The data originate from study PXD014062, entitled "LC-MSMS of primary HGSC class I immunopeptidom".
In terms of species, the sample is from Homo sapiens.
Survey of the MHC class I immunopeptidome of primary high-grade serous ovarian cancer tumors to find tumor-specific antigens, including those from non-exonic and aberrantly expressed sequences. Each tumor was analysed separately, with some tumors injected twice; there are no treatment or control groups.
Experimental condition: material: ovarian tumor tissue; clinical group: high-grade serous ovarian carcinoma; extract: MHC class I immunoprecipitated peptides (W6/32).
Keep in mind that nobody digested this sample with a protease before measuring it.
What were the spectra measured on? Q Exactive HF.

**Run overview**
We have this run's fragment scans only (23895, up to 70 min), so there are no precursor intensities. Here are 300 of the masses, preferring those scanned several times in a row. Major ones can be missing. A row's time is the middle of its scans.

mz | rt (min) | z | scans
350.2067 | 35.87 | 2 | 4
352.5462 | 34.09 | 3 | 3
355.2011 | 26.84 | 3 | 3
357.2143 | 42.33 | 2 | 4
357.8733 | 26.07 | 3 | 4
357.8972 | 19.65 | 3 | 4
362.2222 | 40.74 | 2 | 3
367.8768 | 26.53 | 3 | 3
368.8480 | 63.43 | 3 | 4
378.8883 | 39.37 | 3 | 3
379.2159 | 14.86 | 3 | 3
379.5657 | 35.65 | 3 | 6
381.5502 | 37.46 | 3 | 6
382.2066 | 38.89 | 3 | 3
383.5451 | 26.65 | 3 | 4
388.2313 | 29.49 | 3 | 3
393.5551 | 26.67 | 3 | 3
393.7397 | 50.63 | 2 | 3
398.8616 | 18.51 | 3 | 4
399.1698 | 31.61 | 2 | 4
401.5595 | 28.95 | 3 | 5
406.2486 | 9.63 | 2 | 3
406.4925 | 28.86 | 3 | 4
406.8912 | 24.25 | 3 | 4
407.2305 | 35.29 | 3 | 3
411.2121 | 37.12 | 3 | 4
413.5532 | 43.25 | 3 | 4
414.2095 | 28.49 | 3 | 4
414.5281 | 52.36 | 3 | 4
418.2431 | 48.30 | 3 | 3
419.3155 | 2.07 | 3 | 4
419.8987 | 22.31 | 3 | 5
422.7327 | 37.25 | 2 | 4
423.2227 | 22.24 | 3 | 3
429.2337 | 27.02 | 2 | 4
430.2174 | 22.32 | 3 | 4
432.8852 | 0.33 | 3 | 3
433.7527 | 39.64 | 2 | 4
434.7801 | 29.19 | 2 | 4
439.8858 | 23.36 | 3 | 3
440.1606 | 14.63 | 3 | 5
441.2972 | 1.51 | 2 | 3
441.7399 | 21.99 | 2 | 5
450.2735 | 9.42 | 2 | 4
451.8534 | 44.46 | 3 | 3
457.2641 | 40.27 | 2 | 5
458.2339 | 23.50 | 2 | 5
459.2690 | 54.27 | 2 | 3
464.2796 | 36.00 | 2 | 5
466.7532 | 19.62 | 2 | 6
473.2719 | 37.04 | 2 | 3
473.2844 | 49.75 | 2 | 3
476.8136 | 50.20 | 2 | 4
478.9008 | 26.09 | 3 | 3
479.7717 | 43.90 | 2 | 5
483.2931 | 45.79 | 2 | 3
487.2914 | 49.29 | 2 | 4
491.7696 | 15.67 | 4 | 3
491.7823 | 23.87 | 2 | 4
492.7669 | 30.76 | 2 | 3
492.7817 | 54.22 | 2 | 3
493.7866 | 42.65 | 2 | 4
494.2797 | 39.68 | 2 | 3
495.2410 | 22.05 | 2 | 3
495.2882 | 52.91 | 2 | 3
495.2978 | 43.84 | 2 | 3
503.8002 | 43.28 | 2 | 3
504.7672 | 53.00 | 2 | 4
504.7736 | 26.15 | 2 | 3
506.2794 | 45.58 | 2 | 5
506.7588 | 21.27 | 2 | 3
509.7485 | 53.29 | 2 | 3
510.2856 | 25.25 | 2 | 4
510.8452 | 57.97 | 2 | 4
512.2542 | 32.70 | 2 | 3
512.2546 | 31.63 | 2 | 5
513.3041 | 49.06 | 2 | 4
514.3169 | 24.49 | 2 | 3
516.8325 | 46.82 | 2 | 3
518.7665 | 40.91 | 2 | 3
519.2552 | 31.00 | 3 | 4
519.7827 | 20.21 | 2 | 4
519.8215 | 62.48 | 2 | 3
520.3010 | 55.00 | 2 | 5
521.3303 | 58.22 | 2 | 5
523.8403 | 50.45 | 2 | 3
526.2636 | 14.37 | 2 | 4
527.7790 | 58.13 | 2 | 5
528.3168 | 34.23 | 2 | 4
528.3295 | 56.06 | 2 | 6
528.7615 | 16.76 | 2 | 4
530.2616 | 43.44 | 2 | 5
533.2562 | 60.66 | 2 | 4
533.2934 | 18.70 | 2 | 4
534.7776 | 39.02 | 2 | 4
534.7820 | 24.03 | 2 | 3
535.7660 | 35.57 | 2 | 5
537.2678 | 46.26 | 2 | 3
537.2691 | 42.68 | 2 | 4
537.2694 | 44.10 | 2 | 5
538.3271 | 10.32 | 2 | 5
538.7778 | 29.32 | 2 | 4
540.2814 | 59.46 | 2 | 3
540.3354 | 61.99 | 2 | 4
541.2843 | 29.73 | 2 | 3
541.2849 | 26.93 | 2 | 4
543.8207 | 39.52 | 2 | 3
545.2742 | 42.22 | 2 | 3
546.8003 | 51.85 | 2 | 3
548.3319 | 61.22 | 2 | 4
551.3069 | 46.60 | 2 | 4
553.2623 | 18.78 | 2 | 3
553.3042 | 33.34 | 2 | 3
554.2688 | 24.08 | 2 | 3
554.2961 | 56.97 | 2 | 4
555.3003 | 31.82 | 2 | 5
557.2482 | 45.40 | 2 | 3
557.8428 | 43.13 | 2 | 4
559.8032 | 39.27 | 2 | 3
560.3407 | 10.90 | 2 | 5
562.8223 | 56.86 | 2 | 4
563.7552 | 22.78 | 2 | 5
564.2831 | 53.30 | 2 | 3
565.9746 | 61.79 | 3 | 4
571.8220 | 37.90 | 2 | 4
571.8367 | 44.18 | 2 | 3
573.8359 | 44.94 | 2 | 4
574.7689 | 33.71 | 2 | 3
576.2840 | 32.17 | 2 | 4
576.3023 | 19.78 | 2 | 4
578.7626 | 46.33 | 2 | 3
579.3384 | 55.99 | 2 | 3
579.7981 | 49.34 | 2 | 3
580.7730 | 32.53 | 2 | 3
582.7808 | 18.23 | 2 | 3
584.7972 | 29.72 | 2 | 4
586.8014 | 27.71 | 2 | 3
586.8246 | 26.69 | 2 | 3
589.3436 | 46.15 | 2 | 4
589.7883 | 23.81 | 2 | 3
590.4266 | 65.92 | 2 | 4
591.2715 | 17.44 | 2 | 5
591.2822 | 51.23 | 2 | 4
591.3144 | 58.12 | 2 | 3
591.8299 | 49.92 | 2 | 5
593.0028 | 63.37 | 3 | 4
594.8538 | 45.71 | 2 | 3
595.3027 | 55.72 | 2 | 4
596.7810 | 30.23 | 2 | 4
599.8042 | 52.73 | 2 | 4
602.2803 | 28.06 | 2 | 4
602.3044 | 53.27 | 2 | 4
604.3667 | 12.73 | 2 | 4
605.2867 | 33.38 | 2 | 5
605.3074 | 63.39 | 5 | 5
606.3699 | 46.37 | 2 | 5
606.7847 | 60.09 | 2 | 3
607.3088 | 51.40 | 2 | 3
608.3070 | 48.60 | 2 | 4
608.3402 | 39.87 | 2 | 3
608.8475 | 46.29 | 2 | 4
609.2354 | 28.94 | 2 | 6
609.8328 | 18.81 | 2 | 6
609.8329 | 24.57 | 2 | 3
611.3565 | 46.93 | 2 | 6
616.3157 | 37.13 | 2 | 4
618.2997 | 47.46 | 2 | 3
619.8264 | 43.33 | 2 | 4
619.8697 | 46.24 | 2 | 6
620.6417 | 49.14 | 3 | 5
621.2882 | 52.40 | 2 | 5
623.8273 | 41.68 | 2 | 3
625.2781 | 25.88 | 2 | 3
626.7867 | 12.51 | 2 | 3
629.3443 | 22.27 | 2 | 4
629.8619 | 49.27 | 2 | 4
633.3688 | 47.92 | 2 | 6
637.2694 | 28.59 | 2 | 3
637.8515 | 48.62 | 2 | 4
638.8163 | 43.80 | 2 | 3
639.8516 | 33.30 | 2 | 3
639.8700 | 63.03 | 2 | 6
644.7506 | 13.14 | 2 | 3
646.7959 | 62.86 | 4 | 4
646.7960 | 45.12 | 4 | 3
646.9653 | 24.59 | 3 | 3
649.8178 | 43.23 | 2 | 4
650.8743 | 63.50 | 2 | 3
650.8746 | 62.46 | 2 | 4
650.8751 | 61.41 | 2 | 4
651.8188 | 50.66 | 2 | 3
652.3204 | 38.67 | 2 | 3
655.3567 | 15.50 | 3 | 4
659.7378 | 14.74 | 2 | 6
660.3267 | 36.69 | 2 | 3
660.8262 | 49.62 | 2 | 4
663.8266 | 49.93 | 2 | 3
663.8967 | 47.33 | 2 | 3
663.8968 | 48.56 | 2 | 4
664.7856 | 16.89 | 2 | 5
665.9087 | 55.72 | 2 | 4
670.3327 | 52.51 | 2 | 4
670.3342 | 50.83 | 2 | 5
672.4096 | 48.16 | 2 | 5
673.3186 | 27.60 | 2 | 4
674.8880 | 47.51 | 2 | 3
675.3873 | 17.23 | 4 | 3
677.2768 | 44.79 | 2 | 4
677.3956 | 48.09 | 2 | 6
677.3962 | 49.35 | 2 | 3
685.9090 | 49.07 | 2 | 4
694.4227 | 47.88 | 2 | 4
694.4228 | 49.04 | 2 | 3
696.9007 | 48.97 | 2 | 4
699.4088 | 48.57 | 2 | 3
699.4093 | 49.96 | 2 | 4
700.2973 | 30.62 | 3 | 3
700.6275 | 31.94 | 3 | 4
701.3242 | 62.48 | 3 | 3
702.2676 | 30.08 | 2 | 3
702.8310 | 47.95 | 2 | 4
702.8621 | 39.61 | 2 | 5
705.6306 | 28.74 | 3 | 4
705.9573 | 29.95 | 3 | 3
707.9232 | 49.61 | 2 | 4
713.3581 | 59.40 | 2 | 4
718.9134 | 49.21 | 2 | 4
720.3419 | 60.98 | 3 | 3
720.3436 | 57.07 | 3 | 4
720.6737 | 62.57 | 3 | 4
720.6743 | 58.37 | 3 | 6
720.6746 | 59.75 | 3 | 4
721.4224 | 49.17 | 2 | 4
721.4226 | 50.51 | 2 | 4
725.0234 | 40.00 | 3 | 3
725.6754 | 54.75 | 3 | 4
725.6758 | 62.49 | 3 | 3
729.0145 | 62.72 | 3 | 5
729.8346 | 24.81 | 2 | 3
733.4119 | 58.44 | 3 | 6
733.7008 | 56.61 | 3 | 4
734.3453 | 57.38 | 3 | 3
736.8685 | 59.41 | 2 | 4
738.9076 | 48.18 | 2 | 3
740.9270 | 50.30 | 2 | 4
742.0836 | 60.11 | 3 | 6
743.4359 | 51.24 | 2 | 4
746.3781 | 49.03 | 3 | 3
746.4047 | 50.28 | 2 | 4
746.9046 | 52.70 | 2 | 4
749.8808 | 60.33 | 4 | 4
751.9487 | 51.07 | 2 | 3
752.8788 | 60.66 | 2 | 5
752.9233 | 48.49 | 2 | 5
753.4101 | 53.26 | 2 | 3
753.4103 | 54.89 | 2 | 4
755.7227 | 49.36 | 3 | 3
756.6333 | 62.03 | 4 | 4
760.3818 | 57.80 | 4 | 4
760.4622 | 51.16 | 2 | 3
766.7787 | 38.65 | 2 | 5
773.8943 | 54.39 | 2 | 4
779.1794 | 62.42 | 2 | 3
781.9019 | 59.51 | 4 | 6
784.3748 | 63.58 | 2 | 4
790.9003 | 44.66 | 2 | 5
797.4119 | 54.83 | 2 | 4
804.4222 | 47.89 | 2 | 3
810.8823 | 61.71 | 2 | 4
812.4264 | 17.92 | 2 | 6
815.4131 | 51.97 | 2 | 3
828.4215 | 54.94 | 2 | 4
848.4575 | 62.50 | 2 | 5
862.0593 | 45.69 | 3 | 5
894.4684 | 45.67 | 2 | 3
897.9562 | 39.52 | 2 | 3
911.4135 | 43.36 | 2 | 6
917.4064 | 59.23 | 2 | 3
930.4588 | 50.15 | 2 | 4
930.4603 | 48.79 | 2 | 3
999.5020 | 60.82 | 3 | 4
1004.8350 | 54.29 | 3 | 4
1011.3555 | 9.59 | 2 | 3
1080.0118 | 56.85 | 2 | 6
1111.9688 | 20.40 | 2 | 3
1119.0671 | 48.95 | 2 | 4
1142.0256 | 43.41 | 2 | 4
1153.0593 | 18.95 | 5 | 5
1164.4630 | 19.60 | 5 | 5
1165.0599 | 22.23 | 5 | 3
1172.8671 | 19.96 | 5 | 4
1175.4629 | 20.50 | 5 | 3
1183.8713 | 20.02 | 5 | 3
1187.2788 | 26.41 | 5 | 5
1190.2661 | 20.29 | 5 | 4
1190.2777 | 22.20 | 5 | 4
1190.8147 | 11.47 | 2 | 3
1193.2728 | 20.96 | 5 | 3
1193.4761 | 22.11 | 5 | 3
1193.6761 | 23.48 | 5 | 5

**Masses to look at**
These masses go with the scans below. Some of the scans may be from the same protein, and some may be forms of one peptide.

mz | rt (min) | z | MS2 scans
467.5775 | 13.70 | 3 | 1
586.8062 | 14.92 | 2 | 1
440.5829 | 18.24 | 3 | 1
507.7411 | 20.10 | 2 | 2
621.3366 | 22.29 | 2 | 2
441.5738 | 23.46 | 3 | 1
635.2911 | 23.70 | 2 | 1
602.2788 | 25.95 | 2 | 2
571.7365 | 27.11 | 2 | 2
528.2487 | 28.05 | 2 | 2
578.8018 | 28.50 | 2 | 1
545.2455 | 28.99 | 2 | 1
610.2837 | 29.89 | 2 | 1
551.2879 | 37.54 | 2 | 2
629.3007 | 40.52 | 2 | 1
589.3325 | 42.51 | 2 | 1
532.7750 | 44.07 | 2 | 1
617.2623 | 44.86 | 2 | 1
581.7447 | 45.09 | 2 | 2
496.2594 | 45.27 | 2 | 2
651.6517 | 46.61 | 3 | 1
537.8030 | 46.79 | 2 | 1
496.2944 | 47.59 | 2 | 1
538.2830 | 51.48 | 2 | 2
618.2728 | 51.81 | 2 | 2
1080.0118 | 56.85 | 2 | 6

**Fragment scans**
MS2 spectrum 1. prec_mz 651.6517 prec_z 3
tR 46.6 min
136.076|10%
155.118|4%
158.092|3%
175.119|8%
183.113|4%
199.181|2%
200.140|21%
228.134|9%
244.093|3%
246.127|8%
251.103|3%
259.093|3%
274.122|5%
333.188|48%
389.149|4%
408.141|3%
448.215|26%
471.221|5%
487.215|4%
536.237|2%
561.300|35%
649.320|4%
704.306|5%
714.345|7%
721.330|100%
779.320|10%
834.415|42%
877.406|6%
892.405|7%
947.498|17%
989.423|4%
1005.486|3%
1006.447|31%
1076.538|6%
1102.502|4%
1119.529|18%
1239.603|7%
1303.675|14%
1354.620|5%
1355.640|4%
Peptide call: KADRDQYELLCLDNTR
Confidence in the match: fairly high
Ions assigned:
mz,ion
175.12,y1
721.33,y6
834.42,y7
947.50,y8
1076.54,y9
1239.60,y10
200.14,b2
714.35,b6
877.41,b7
1006.45,b8
1119.53,b9
158.09,y1-NH3
704.31,y6-NH3
183.11,b2-NH3
989.42,b8-NH3
1102.50,b9-NH3
244.09,int DQ
136.08,immonium Y

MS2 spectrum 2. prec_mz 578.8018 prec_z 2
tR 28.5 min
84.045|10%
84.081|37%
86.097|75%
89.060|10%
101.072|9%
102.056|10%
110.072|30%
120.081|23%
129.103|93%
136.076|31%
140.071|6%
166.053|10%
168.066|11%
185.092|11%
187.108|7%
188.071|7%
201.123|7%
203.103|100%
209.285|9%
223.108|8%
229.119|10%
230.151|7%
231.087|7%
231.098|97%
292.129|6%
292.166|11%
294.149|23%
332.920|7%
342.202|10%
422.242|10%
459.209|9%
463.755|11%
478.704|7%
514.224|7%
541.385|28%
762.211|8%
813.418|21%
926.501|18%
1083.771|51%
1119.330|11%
Peptide call: TELDLYKKM[Oxidation]
Confidence in the match: high
Ions assigned:
mz,ion
166.05,y1
294.15,y2
422.24,y3
813.42,y6
926.50,y7
463.76,y7++
231.10,b2
459.21,b4
230.15,y2-CH4SO
203.10,a2
201.12,int LD-CO
229.12,int LD
292.17,int YK
342.20,int LDL
84.05,immonium E-H2O
84.08,immonium K-NH3
86.10,immonium L/I
102.06,immonium E
136.08,immonium Y

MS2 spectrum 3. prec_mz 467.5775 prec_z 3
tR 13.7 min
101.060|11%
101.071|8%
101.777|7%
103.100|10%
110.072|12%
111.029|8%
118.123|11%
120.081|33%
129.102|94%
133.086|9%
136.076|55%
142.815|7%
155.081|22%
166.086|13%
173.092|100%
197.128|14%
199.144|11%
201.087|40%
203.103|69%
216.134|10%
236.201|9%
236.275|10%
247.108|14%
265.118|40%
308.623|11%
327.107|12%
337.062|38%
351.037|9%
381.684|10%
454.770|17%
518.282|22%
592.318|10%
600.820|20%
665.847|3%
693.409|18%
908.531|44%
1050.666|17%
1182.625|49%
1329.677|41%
Peptide call: AEEYSKDRKKF
Confidence in the match: high
Ions assigned:
mz,ion
166.09,y1
693.41,y5
908.53,y7
454.77,y7++
600.82,y9++
1329.68,y10
201.09,b2
1182.63,y9-H2O
173.09,a2
216.13,int SK
120.08,immonium F
136.08,immonium Y

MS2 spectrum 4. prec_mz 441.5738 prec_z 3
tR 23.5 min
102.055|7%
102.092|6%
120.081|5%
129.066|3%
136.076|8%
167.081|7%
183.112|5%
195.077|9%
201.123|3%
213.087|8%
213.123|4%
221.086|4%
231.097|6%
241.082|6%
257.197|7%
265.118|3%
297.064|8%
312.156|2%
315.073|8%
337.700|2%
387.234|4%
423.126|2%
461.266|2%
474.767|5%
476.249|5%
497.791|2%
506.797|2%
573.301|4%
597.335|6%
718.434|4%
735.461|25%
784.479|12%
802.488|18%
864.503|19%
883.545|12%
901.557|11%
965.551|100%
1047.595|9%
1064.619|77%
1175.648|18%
Peptide call: EEVTELRRKY
Confidence in the match: high
Ions assigned:
mz,ion
735.46,y5
864.50,y6
965.55,y7
1064.62,y8
597.34,y9++
718.43,y5-NH3
474.77,y7-NH3++
1047.60,y8-NH3
1175.65,y9-H2O
241.08,b2-H2O
102.06,a1
231.10,a2
183.11,int VT-H2O
201.12,int VT
136.08,immonium Y

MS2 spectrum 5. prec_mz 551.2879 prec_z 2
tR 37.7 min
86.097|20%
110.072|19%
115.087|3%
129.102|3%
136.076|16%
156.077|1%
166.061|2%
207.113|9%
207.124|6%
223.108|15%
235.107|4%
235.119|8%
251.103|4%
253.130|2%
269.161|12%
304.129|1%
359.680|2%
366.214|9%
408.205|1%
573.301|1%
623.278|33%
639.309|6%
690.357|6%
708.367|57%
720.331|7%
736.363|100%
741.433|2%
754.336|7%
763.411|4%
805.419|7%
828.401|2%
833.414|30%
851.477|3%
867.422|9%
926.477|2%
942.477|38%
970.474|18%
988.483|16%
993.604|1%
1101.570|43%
Peptide call: SYTRDLPHI
Confidence in the match: high
Ions assigned:
mz,ion
269.16,y2
366.21,y3
851.48,y7
251.10,b2
623.28,b5
736.36,b6
833.41,b7
970.47,b8
359.68,b6-H2O++
408.21,b7-H2O++
223.11,a2
708.37,a6
805.42,a7
942.48,a8
1101.57,prec
207.12,int PH-CO
235.12,int PH
86.10,immonium L/I
110.07,immonium H
136.08,immonium Y

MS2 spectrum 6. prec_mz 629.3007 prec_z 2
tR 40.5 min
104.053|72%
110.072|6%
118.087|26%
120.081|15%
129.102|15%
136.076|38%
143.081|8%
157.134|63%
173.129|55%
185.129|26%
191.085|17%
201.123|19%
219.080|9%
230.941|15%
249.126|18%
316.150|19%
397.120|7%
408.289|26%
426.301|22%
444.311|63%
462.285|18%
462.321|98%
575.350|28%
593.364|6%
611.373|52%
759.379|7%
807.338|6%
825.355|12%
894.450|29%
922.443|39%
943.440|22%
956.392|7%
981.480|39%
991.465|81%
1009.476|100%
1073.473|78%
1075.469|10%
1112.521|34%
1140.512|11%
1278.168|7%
Peptide call: ALMERTGYSMV
Confidence in the match: high
Ions assigned:
mz,ion
118.09,y1
249.13,y2
1073.47,y9
185.13,b2
759.38,b7
922.44,b8
1009.48,b9
1140.51,b10
991.47,b9-H2O
157.13,a2
894.45,a8
981.48,a9
1112.52,a10
191.09,int SM-CO
219.08,int SM
104.05,immonium M
136.08,immonium Y

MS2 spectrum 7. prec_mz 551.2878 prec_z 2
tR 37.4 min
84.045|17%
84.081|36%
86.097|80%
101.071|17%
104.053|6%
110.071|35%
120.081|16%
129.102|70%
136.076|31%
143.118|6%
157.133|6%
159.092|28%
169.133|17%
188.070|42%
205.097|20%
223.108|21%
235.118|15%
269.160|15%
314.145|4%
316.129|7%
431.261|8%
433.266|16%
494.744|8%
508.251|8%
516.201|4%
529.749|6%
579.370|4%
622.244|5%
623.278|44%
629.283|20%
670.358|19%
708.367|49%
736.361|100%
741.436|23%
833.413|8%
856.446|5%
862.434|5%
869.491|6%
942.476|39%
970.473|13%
The same precursor as scan 5 and at about the same time. Shared peaks include scan 5's b5, b6, b7, b8 and y2.
Peptide call: SYTRDLPHI
Confidence in the match: high
Ions assigned:
mz,ion
269.16,y2
508.25,b4
623.28,b5
736.36,b6
833.41,b7
970.47,b8
223.11,a2
708.37,a6
942.48,a8
235.12,int PH
86.10,immonium L/I
110.07,immonium H
136.08,immonium Y

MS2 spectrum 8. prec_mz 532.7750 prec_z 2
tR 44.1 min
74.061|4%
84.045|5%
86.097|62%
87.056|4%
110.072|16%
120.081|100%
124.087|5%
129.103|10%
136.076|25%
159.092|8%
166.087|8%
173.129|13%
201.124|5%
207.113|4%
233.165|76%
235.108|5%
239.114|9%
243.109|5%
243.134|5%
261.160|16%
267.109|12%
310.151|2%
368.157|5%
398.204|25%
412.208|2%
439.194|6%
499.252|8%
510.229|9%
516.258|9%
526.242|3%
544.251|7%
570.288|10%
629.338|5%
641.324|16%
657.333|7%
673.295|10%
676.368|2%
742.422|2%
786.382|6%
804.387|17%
Peptide call: FLYAATHEL
Confidence in the match: high
Ions assigned:
mz,ion
398.20,y3
499.25,y4
570.29,y5
641.32,y6
804.39,y7
261.16,b2
243.13,y2-H2O
233.17,a2
207.11,int YA-CO
235.11,int YA
239.11,int TH
267.11,int HE
310.15,int ATH
368.16,int THE
439.19,int ATHE
74.06,immonium T
84.05,immonium E-H2O
86.10,immonium L/I
110.07,immonium H
120.08,immonium F
136.08,immonium Y

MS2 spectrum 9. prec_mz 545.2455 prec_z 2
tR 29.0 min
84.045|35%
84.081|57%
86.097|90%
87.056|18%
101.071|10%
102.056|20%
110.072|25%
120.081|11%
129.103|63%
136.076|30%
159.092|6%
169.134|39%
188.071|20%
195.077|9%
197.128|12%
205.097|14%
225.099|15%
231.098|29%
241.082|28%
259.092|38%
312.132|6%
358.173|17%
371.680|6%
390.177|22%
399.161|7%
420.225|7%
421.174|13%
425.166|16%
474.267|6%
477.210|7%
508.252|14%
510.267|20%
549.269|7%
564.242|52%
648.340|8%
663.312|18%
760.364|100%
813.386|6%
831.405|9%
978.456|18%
Peptide call: EEAPVSSHSF
Confidence in the match: high
Ions assigned:
mz,ion
390.18,y3
477.21,y4
564.24,y5
663.31,y6
760.36,y7
831.41,y8
259.09,b2
371.68,y7-H2O++
813.39,y8-H2O
241.08,b2-H2O
102.06,a1
231.10,a2
169.13,int PV-CO
197.13,int PV
225.10,int SH
312.13,int SSH
399.16,int SSHS
508.25,int PVSSH
84.05,immonium E-H2O
110.07,immonium H
120.08,immonium F

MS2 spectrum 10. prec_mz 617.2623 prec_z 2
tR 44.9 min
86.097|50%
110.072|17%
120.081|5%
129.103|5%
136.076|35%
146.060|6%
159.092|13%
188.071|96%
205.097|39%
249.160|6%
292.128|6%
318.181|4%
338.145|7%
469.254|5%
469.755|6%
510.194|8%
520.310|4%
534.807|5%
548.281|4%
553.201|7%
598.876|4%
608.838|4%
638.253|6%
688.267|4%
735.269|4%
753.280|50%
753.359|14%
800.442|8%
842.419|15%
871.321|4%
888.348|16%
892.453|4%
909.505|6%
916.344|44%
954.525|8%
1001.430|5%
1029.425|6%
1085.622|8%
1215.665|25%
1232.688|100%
Peptide call: AEHGDQDYIW
Confidence in the match: high
Ions assigned:
mz,ion
205.10,y1
318.18,y2
338.15,b3
510.19,b5
638.25,b6
753.28,b7
916.34,b8
1029.43,b9
735.27,b7-H2O
888.35,a8
1001.43,a9
86.10,immonium L/I
110.07,immonium H
136.08,immonium Y
159.09,immonium W

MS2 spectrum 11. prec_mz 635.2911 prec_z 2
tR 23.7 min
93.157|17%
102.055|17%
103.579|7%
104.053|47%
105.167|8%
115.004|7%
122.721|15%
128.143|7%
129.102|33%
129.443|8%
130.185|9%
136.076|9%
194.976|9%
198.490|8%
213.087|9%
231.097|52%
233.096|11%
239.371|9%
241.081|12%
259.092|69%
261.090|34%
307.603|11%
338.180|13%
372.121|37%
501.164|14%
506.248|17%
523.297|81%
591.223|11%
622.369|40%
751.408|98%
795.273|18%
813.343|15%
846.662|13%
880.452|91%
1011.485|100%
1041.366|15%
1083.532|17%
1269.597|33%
Peptide call: EEMEEVGKRY
Confidence in the match: high
Ions assigned:
mz,ion
338.18,y2
523.30,y4
622.37,y5
751.41,y6
880.45,y7
1011.49,y8
506.25,y8++
259.09,b2
241.08,b2-H2O
372.12,b3-H2O
501.16,b4-H2O
102.06,a1
231.10,a2
233.10,int EM-CO
261.09,int EM
104.05,immonium M
136.08,immonium Y

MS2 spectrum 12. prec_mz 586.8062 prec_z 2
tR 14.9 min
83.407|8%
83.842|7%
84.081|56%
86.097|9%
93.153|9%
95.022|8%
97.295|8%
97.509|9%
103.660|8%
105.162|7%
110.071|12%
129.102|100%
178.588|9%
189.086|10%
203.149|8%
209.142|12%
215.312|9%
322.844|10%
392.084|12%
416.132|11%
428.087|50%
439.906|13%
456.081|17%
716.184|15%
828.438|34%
Peptide call: none found

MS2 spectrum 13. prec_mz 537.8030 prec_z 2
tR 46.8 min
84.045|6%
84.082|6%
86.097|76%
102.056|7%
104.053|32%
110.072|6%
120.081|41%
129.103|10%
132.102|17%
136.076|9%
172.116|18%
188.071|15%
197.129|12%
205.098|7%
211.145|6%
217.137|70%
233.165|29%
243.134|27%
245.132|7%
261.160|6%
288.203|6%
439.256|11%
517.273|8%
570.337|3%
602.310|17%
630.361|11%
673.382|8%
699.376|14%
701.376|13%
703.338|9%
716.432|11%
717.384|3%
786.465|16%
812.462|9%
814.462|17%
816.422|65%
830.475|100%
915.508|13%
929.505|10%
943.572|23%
Peptide call: MLNSRVIEI
Confidence in the match: high
Ions assigned:
mz,ion
132.10,y1
716.43,y6
830.48,y7
245.13,b2
602.31,b5
701.38,b6
814.46,b7
243.13,y2-H2O
812.46,y7-H2O
217.14,a2
673.38,a6
786.47,a7
84.05,immonium E-H2O
86.10,immonium L/I
102.06,immonium E
104.05,immonium M

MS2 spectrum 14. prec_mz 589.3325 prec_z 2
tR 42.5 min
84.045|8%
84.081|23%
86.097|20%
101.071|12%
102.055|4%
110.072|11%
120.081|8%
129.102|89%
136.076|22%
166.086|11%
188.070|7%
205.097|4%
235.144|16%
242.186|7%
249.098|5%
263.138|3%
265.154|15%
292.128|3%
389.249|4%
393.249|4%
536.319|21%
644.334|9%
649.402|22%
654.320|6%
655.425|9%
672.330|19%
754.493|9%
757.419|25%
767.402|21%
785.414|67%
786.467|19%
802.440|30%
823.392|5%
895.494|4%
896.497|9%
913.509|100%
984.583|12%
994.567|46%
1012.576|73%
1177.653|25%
Peptide call: EETRGVLKVF
Confidence in the match: fairly high
Ions assigned:
mz,ion
166.09,y1
265.15,y2
393.25,y3
672.33,b6
785.41,b7
913.51,b8
1012.58,b9
654.32,b6-H2O
767.40,b7-H2O
895.49,b8-H2O
994.57,b9-H2O
102.06,a1
644.33,a6
757.42,a7
984.58,a9
1177.65,prec
242.19,int LK
84.05,immonium E-H2O
84.08,immonium K-NH3
86.10,immonium L/I
120.08,immonium F

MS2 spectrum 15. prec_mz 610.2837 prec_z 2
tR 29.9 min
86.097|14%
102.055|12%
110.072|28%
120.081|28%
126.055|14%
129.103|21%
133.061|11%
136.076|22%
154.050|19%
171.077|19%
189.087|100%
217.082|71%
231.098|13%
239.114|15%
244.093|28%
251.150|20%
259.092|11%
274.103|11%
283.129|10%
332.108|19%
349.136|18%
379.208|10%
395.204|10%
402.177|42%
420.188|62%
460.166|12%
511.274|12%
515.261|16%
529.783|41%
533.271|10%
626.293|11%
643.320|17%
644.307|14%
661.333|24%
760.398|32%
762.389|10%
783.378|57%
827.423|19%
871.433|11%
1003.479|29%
Peptide call: SEDQVQIHTY
Confidence in the match: high
Ions assigned:
mz,ion
283.13,y2
420.19,y3
533.27,y4
661.33,y5
760.40,y6
1003.48,y8
217.08,b2
332.11,b3
460.17,b4
402.18,y3-H2O
515.26,y4-H2O
643.32,y5-H2O
644.31,y5-NH3
871.43,y7-NH3
189.09,a2
239.11,int HT
244.09,int DQ
251.15,int IH
379.21,int QIH
86.10,immonium L/I
102.06,immonium E
110.07,immonium H
136.08,immonium Y

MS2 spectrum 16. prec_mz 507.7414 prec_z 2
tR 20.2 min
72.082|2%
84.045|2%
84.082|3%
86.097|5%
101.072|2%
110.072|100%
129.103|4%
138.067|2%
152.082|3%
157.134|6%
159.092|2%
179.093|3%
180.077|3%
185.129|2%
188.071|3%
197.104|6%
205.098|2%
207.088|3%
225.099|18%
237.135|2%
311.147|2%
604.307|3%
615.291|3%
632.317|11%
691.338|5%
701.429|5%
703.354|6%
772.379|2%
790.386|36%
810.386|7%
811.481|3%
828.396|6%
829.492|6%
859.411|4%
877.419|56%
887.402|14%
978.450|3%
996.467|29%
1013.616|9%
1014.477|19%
Peptide call: HSSAPRSSW
Confidence in the match: high
Ions assigned:
mz,ion
205.10,y1
632.32,y5
703.35,y6
790.39,y7
877.42,y8
225.10,b2
810.39,b8
615.29,y5-NH3
772.38,y7-H2O
859.41,y8-H2O
207.09,b2-H2O
197.10,a2
1014.48,prec
110.07,immonium H
159.09,immonium W

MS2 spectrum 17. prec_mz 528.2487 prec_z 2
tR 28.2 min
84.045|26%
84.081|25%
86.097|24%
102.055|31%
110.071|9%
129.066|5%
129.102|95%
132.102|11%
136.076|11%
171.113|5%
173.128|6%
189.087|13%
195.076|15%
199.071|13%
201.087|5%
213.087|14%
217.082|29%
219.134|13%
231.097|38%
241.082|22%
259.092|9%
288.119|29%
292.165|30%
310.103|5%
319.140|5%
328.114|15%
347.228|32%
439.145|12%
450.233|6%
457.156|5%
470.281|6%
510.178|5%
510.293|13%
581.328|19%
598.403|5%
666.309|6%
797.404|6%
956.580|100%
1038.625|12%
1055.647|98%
Peptide call: EESEAYKSL
Confidence in the match: high
Ions assigned:
mz,ion
132.10,y1
219.13,y2
347.23,y3
510.29,y4
581.33,y5
797.40,y7
259.09,b2
241.08,b2-H2O
328.11,b3-H2O
457.16,b4-H2O
102.06,a1
231.10,a2
288.12,int SEA
450.23,int AYKS
84.05,immonium E-H2O
84.08,immonium K-NH3
86.10,immonium L/I
136.08,immonium Y

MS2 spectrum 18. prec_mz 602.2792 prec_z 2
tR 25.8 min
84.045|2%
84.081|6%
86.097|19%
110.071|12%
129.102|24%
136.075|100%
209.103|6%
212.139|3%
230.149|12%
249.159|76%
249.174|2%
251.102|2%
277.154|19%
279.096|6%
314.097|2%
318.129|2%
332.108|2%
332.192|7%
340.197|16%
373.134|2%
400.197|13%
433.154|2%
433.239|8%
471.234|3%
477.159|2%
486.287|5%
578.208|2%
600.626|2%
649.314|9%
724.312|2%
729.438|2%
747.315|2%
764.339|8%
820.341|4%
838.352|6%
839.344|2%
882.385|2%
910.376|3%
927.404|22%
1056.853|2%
Peptide call: YLYDSETKNA
Confidence in the match: high
Ions assigned:
mz,ion
332.19,y3
433.24,y4
649.31,y6
764.34,y7
927.40,y8
277.15,b2
747.32,y7-NH3
910.38,y8-NH3
249.16,a2
212.14,int TK-H2O
230.15,int TK
251.10,int YD-CO
279.10,int YD
314.10,int DSE-H2O
318.13,int SET
332.11,int DSE
433.15,int DSET
84.05,immonium E-H2O
84.08,immonium K-NH3
86.10,immonium L/I
136.08,immonium Y

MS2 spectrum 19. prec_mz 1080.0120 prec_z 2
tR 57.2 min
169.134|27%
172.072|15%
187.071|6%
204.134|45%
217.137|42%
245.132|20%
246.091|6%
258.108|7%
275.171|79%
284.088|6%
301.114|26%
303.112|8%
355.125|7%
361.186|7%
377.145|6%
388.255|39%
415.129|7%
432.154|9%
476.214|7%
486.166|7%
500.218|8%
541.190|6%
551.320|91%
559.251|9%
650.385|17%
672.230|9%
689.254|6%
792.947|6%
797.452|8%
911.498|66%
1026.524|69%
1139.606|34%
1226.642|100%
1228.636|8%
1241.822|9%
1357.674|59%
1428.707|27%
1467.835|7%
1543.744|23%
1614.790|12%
Peptide call: IMNGEADAMSLDGGFVYIAGK
Confidence in the match: high
Ions assigned:
mz,ion
204.13,y2
275.17,y3
388.26,y4
551.32,y5
650.39,y6
797.45,y7
911.50,y9
1026.52,y10
1139.61,y11
1226.64,y12
1357.67,y13
1428.71,y14
1543.74,y15
1614.79,y16
245.13,b2
217.14,a2
172.07,int NG
187.07,int GE
246.09,int MN
258.11,int GEA
301.11,int NGE
303.11,int MNG
361.19,int GGFV
377.15,int DGGF
432.15,int MNGE

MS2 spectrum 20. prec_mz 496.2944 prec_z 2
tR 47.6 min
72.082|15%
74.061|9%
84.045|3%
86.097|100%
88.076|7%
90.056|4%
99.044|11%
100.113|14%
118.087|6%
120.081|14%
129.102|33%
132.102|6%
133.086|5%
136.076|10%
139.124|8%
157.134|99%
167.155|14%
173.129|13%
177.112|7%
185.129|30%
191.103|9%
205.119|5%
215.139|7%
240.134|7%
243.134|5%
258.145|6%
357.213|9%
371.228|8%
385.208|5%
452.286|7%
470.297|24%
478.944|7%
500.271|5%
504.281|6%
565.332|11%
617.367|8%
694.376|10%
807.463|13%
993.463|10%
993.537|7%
Peptide call: AILEKVFTA
Confidence in the match: fairly high
Ions assigned:
mz,ion
90.06,y1
191.10,y2
565.33,y5
694.38,y6
807.46,y7
185.13,b2
157.13,a2
215.14,int LE-CO
240.13,int EK-H2O
243.13,int LE
258.15,int EK
357.21,int EKV
371.23,int LEK
470.30,int LEKV
504.28,int EKVF
72.08,immonium V
74.06,immonium T
84.05,immonium E-H2O
86.10,immonium L/I
120.08,immonium F

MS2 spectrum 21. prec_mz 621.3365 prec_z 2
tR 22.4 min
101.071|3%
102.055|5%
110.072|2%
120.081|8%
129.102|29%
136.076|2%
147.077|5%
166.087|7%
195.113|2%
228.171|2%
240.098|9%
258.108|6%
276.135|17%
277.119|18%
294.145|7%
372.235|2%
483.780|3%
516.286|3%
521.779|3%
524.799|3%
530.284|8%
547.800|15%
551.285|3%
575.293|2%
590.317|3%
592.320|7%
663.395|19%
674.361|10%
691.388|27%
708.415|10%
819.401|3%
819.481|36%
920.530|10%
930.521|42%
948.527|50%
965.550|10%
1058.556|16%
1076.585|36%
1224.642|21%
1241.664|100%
Peptide call: KSRGYVKEQF
Confidence in the match: high
Ions assigned:
mz,ion
166.09,y1
294.15,y2
551.29,y4
372.24,b3
592.32,b5
691.39,b6
819.48,b7
948.53,b8
1076.59,b9
276.14,y2-H2O
277.12,y2-NH3
575.29,b5-NH3
674.36,b6-NH3
930.52,b8-H2O
530.28,b9-NH3++
663.40,a6
920.53,a8
1241.66,prec
228.17,int VK
240.10,int EQ-H2O
258.11,int EQ
101.07,immonium Q
102.06,immonium E
120.08,immonium F
136.08,immonium Y

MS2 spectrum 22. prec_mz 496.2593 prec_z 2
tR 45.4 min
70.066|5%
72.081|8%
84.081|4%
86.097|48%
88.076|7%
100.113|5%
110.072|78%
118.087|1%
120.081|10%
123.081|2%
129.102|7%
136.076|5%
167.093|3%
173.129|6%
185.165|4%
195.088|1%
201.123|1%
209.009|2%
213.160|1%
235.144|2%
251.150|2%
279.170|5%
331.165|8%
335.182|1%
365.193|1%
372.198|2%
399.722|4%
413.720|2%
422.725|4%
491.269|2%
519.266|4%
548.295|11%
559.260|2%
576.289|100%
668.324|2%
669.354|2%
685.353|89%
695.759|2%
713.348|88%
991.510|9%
Peptide call: RSGAFGHLF
Confidence in the match: fairly high
Ions assigned:
mz,ion
279.17,y2
372.20,b4
519.27,b5
576.29,b6
713.35,b7
413.72,b8++
559.26,b6-NH3
491.27,a5
548.30,a6
685.35,a7
991.51,prec
167.09,int GH-CO
195.09,int GH
251.15,int HL
86.10,immonium L/I
110.07,immonium H
120.08,immonium F

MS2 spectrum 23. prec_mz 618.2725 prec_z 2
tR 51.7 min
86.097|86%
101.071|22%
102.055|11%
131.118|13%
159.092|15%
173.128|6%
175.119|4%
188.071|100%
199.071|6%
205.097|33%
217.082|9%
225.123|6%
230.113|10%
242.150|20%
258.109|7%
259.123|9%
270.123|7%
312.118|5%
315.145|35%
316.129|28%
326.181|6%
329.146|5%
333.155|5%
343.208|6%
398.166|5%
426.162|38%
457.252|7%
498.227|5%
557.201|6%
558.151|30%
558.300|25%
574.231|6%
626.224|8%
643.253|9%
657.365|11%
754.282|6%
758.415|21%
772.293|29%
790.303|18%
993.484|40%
Peptide call: QEAGGMSELQW
Confidence in the match: high
Ions assigned:
mz,ion
205.10,y1
333.16,y2
258.11,b2
329.15,b3
574.23,b6
790.30,b8
315.15,y2-H2O
316.13,y2-NH3
312.12,b3-NH3
426.16,b5-NH3
557.20,b6-NH3
643.25,b7-H2O
772.29,b8-H2O
101.07,a1
230.11,a2
199.07,int SE-H2O
217.08,int SE
242.15,int LQ
86.10,immonium L/I
102.06,immonium E
159.09,immonium W

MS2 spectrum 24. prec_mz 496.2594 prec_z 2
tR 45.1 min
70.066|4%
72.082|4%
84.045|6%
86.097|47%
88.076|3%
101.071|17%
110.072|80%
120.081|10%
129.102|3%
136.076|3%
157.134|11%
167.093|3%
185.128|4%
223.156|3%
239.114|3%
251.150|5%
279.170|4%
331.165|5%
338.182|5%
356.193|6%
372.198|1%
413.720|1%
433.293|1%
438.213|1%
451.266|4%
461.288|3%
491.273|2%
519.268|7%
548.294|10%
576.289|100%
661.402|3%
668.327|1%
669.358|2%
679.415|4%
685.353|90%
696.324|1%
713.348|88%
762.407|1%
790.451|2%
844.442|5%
Same precursor as scan 22 and at about the same time. Shared peaks include scan 22's b4, b5, b6, b7, b8++ and y2.
Peptide call: RSGAFGHLF
Confidence in the match: high
Ions assigned:
mz,ion
279.17,y2
372.20,b4
519.27,b5
576.29,b6
713.35,b7
413.72,b8++
696.32,b7-NH3
491.27,a5
548.29,a6
685.35,a7
223.16,int HL-CO
251.15,int HL
86.10,immonium L/I
110.07,immonium H
120.08,immonium F

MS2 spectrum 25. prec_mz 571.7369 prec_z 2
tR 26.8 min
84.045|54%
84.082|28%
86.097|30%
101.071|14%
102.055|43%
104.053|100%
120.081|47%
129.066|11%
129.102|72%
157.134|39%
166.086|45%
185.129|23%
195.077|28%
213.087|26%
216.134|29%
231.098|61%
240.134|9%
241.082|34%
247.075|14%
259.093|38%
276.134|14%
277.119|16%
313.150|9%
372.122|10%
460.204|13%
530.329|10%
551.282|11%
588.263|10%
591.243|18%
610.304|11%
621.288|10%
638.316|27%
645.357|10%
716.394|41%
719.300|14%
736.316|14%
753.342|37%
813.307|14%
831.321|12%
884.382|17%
Peptide call: EEMDSKEQF
Confidence in the match: high
Ions assigned:
mz,ion
166.09,y1
551.28,y4
638.32,y5
753.34,y6
884.38,y7
259.09,b2
276.13,y2-H2O
277.12,y2-NH3
621.29,y5-NH3
736.32,y6-NH3
241.08,b2-H2O
372.12,b3-H2O
831.32,b7-H2O
102.06,a1
231.10,a2
216.13,int SK
247.08,int MD
460.20,int DSKE
84.05,immonium E-H2O
84.08,immonium K-NH3
101.07,immonium Q
104.05,immonium M
120.08,immonium F

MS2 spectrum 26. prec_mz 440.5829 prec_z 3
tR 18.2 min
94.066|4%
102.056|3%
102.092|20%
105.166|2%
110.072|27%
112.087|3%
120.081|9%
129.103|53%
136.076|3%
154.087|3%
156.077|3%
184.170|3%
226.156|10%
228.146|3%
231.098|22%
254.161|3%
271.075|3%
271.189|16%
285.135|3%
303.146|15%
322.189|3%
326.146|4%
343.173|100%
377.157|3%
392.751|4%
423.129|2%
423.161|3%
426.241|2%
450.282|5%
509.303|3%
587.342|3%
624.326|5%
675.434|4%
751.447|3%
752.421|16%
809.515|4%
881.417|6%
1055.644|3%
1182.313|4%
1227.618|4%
Peptide call: RADPKKALHHF
Confidence in the match: high
Ions assigned:
mz,ion
303.15,y2
624.33,y5
752.42,y6
228.15,b2
343.17,b3
509.30,b9++
285.14,y2-H2O
326.15,b3-NH3
226.16,int PK
322.19,int ALH
450.28,int KALH
675.43,int PKKALH
110.07,immonium H
112.09,immonium R-NH3
120.08,immonium F

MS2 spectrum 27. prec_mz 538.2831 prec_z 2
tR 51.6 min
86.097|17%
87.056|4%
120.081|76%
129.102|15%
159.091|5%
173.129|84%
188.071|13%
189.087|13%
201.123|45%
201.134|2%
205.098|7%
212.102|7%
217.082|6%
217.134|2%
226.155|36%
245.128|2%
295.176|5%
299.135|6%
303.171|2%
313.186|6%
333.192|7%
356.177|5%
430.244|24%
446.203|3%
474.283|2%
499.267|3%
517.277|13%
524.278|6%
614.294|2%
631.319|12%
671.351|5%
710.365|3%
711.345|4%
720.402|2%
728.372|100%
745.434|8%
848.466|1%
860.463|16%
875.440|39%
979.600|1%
Peptide call: SLFPNSPKW
Confidence in the match: high
Ions assigned:
mz,ion
205.10,y1
333.19,y2
430.24,y3
517.28,y4
631.32,y5
728.37,y6
875.44,y7
201.12,b2
499.27,y4-H2O
614.29,y5-NH3
710.37,y6-H2O
711.35,y6-NH3
356.18,y6-NH3++
173.13,a2
212.10,int PN
217.13,int FP-CO
226.16,int PK
245.13,int FP
295.18,int SPK-H2O
299.14,int PNS
313.19,int SPK
446.20,int FPNS
524.28,int PNSPK
86.10,immonium L/I
87.06,immonium N
120.08,immonium F
159.09,immonium W

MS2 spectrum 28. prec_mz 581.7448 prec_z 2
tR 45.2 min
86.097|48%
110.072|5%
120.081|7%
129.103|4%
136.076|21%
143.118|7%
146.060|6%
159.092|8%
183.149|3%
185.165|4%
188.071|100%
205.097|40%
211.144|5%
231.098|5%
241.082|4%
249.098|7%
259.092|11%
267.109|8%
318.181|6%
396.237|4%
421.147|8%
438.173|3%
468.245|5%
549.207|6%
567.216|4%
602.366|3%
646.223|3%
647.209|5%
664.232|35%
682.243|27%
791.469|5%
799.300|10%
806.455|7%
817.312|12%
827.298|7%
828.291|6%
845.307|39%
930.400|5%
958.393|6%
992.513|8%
Compared with scan 10, this peptide measures about 71.03 Da lighter. Recurring here: that scan's y1 and y2. Shifted by that mass: scan 10's b3 to 267.11 (b2 here), b6 to 567.22 (b5 here), b7 to 682.24 (b6 here), b8 to 845.31 (b7 here), b9 to 958.39 (b8 here).
Peptide call: EHGDQDYIW
Confidence in the match: high
Ions assigned:
mz,ion
205.10,y1
318.18,y2
267.11,b2
567.22,b5
682.24,b6
845.31,b7
958.39,b8
249.10,b2-H2O
421.15,b4-H2O
549.21,b5-H2O
664.23,b6-H2O
827.30,b7-H2O
817.31,a7
930.40,a8
438.17,int HGDQ
86.10,immonium L/I
110.07,immonium H
136.08,immonium Y
159.09,immonium W

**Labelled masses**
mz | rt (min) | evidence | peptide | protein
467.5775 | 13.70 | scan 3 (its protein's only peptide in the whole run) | AEEYSKDRKKF | UBE2L3 (rests on one peptide)
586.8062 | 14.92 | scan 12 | unassigned | -
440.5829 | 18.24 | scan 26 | RADPKKALHHF | POLR1A
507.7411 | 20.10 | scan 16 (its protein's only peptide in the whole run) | HSSAPRSSW | EXD2 (rests on one peptide)
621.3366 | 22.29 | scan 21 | KSRGYVKEQF | RPS10
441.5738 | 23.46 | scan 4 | EEVTELRRKY | RBM26
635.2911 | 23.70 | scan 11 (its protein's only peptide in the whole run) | EEMEEVGKRY | EFCAB12 (rests on one peptide)
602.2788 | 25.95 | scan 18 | YLYDSETKNA | MMP7
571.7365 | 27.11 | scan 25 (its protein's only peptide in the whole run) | EEMDSKEQF | ASXL1 (rests on one peptide)
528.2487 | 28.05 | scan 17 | EESEAYKSL | RTF2
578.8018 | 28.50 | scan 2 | TELDLYKKM[Oxidation] | RBM26
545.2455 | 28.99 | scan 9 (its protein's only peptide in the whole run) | EEAPVSSHSF | USP54 (rests on one peptide)
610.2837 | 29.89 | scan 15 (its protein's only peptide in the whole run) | SEDQVQIHTY | FKBP9 (rests on one peptide)
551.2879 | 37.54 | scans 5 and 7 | SYTRDLPHI | MMP7
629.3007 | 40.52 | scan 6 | ALMERTGYSMV | RBM47
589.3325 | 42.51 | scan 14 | EETRGVLKVF | H4C1
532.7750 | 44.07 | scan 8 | FLYAATHEL | MMP7
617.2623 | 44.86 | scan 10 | AEHGDQDYIW | TMBIM6
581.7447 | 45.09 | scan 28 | EHGDQDYIW | TMBIM6
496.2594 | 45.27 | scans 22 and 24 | RSGAFGHLF | TUBB3
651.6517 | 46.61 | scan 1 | KADRDQYELLCLDNTR | TF
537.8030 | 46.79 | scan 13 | MLNSRVIEI | MMP7
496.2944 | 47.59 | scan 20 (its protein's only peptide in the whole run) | AILEKVFTA | CERS6 (rests on one peptide)
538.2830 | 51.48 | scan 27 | SLFPNSPKW | MMP7
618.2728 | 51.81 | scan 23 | QEAGGMSELQW | MMP7
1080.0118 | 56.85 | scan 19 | IMNGEADAMSLDGGFVYIAGK | TF

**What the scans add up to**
- Scans 1 and 19: 2 peptides of Serotransferrin (TF, P02787). These scans cover residues 236-251 and 400-420 of its 698 residues.
- Scans 2 and 4: 2 peptides of RNA-binding protein 26 (RBM26, Q5T8P6). These scans cover residues 817-825 and 829-838 of its 1007 residues.
- Scans 5, 7, 8, 13, 18, 23 and 27: 6 peptides of Matrilysin (MMP7, P09237). These scans cover residues 22-32, 43-52, 73-81, 96-104, 115-123 and 208-216 of its 267 residues.
- Scans 10 and 28: 2 peptides of Bax inhibitor 1 (TMBIM6, P55061). These scans cover residues 196-205 of its 237 residues.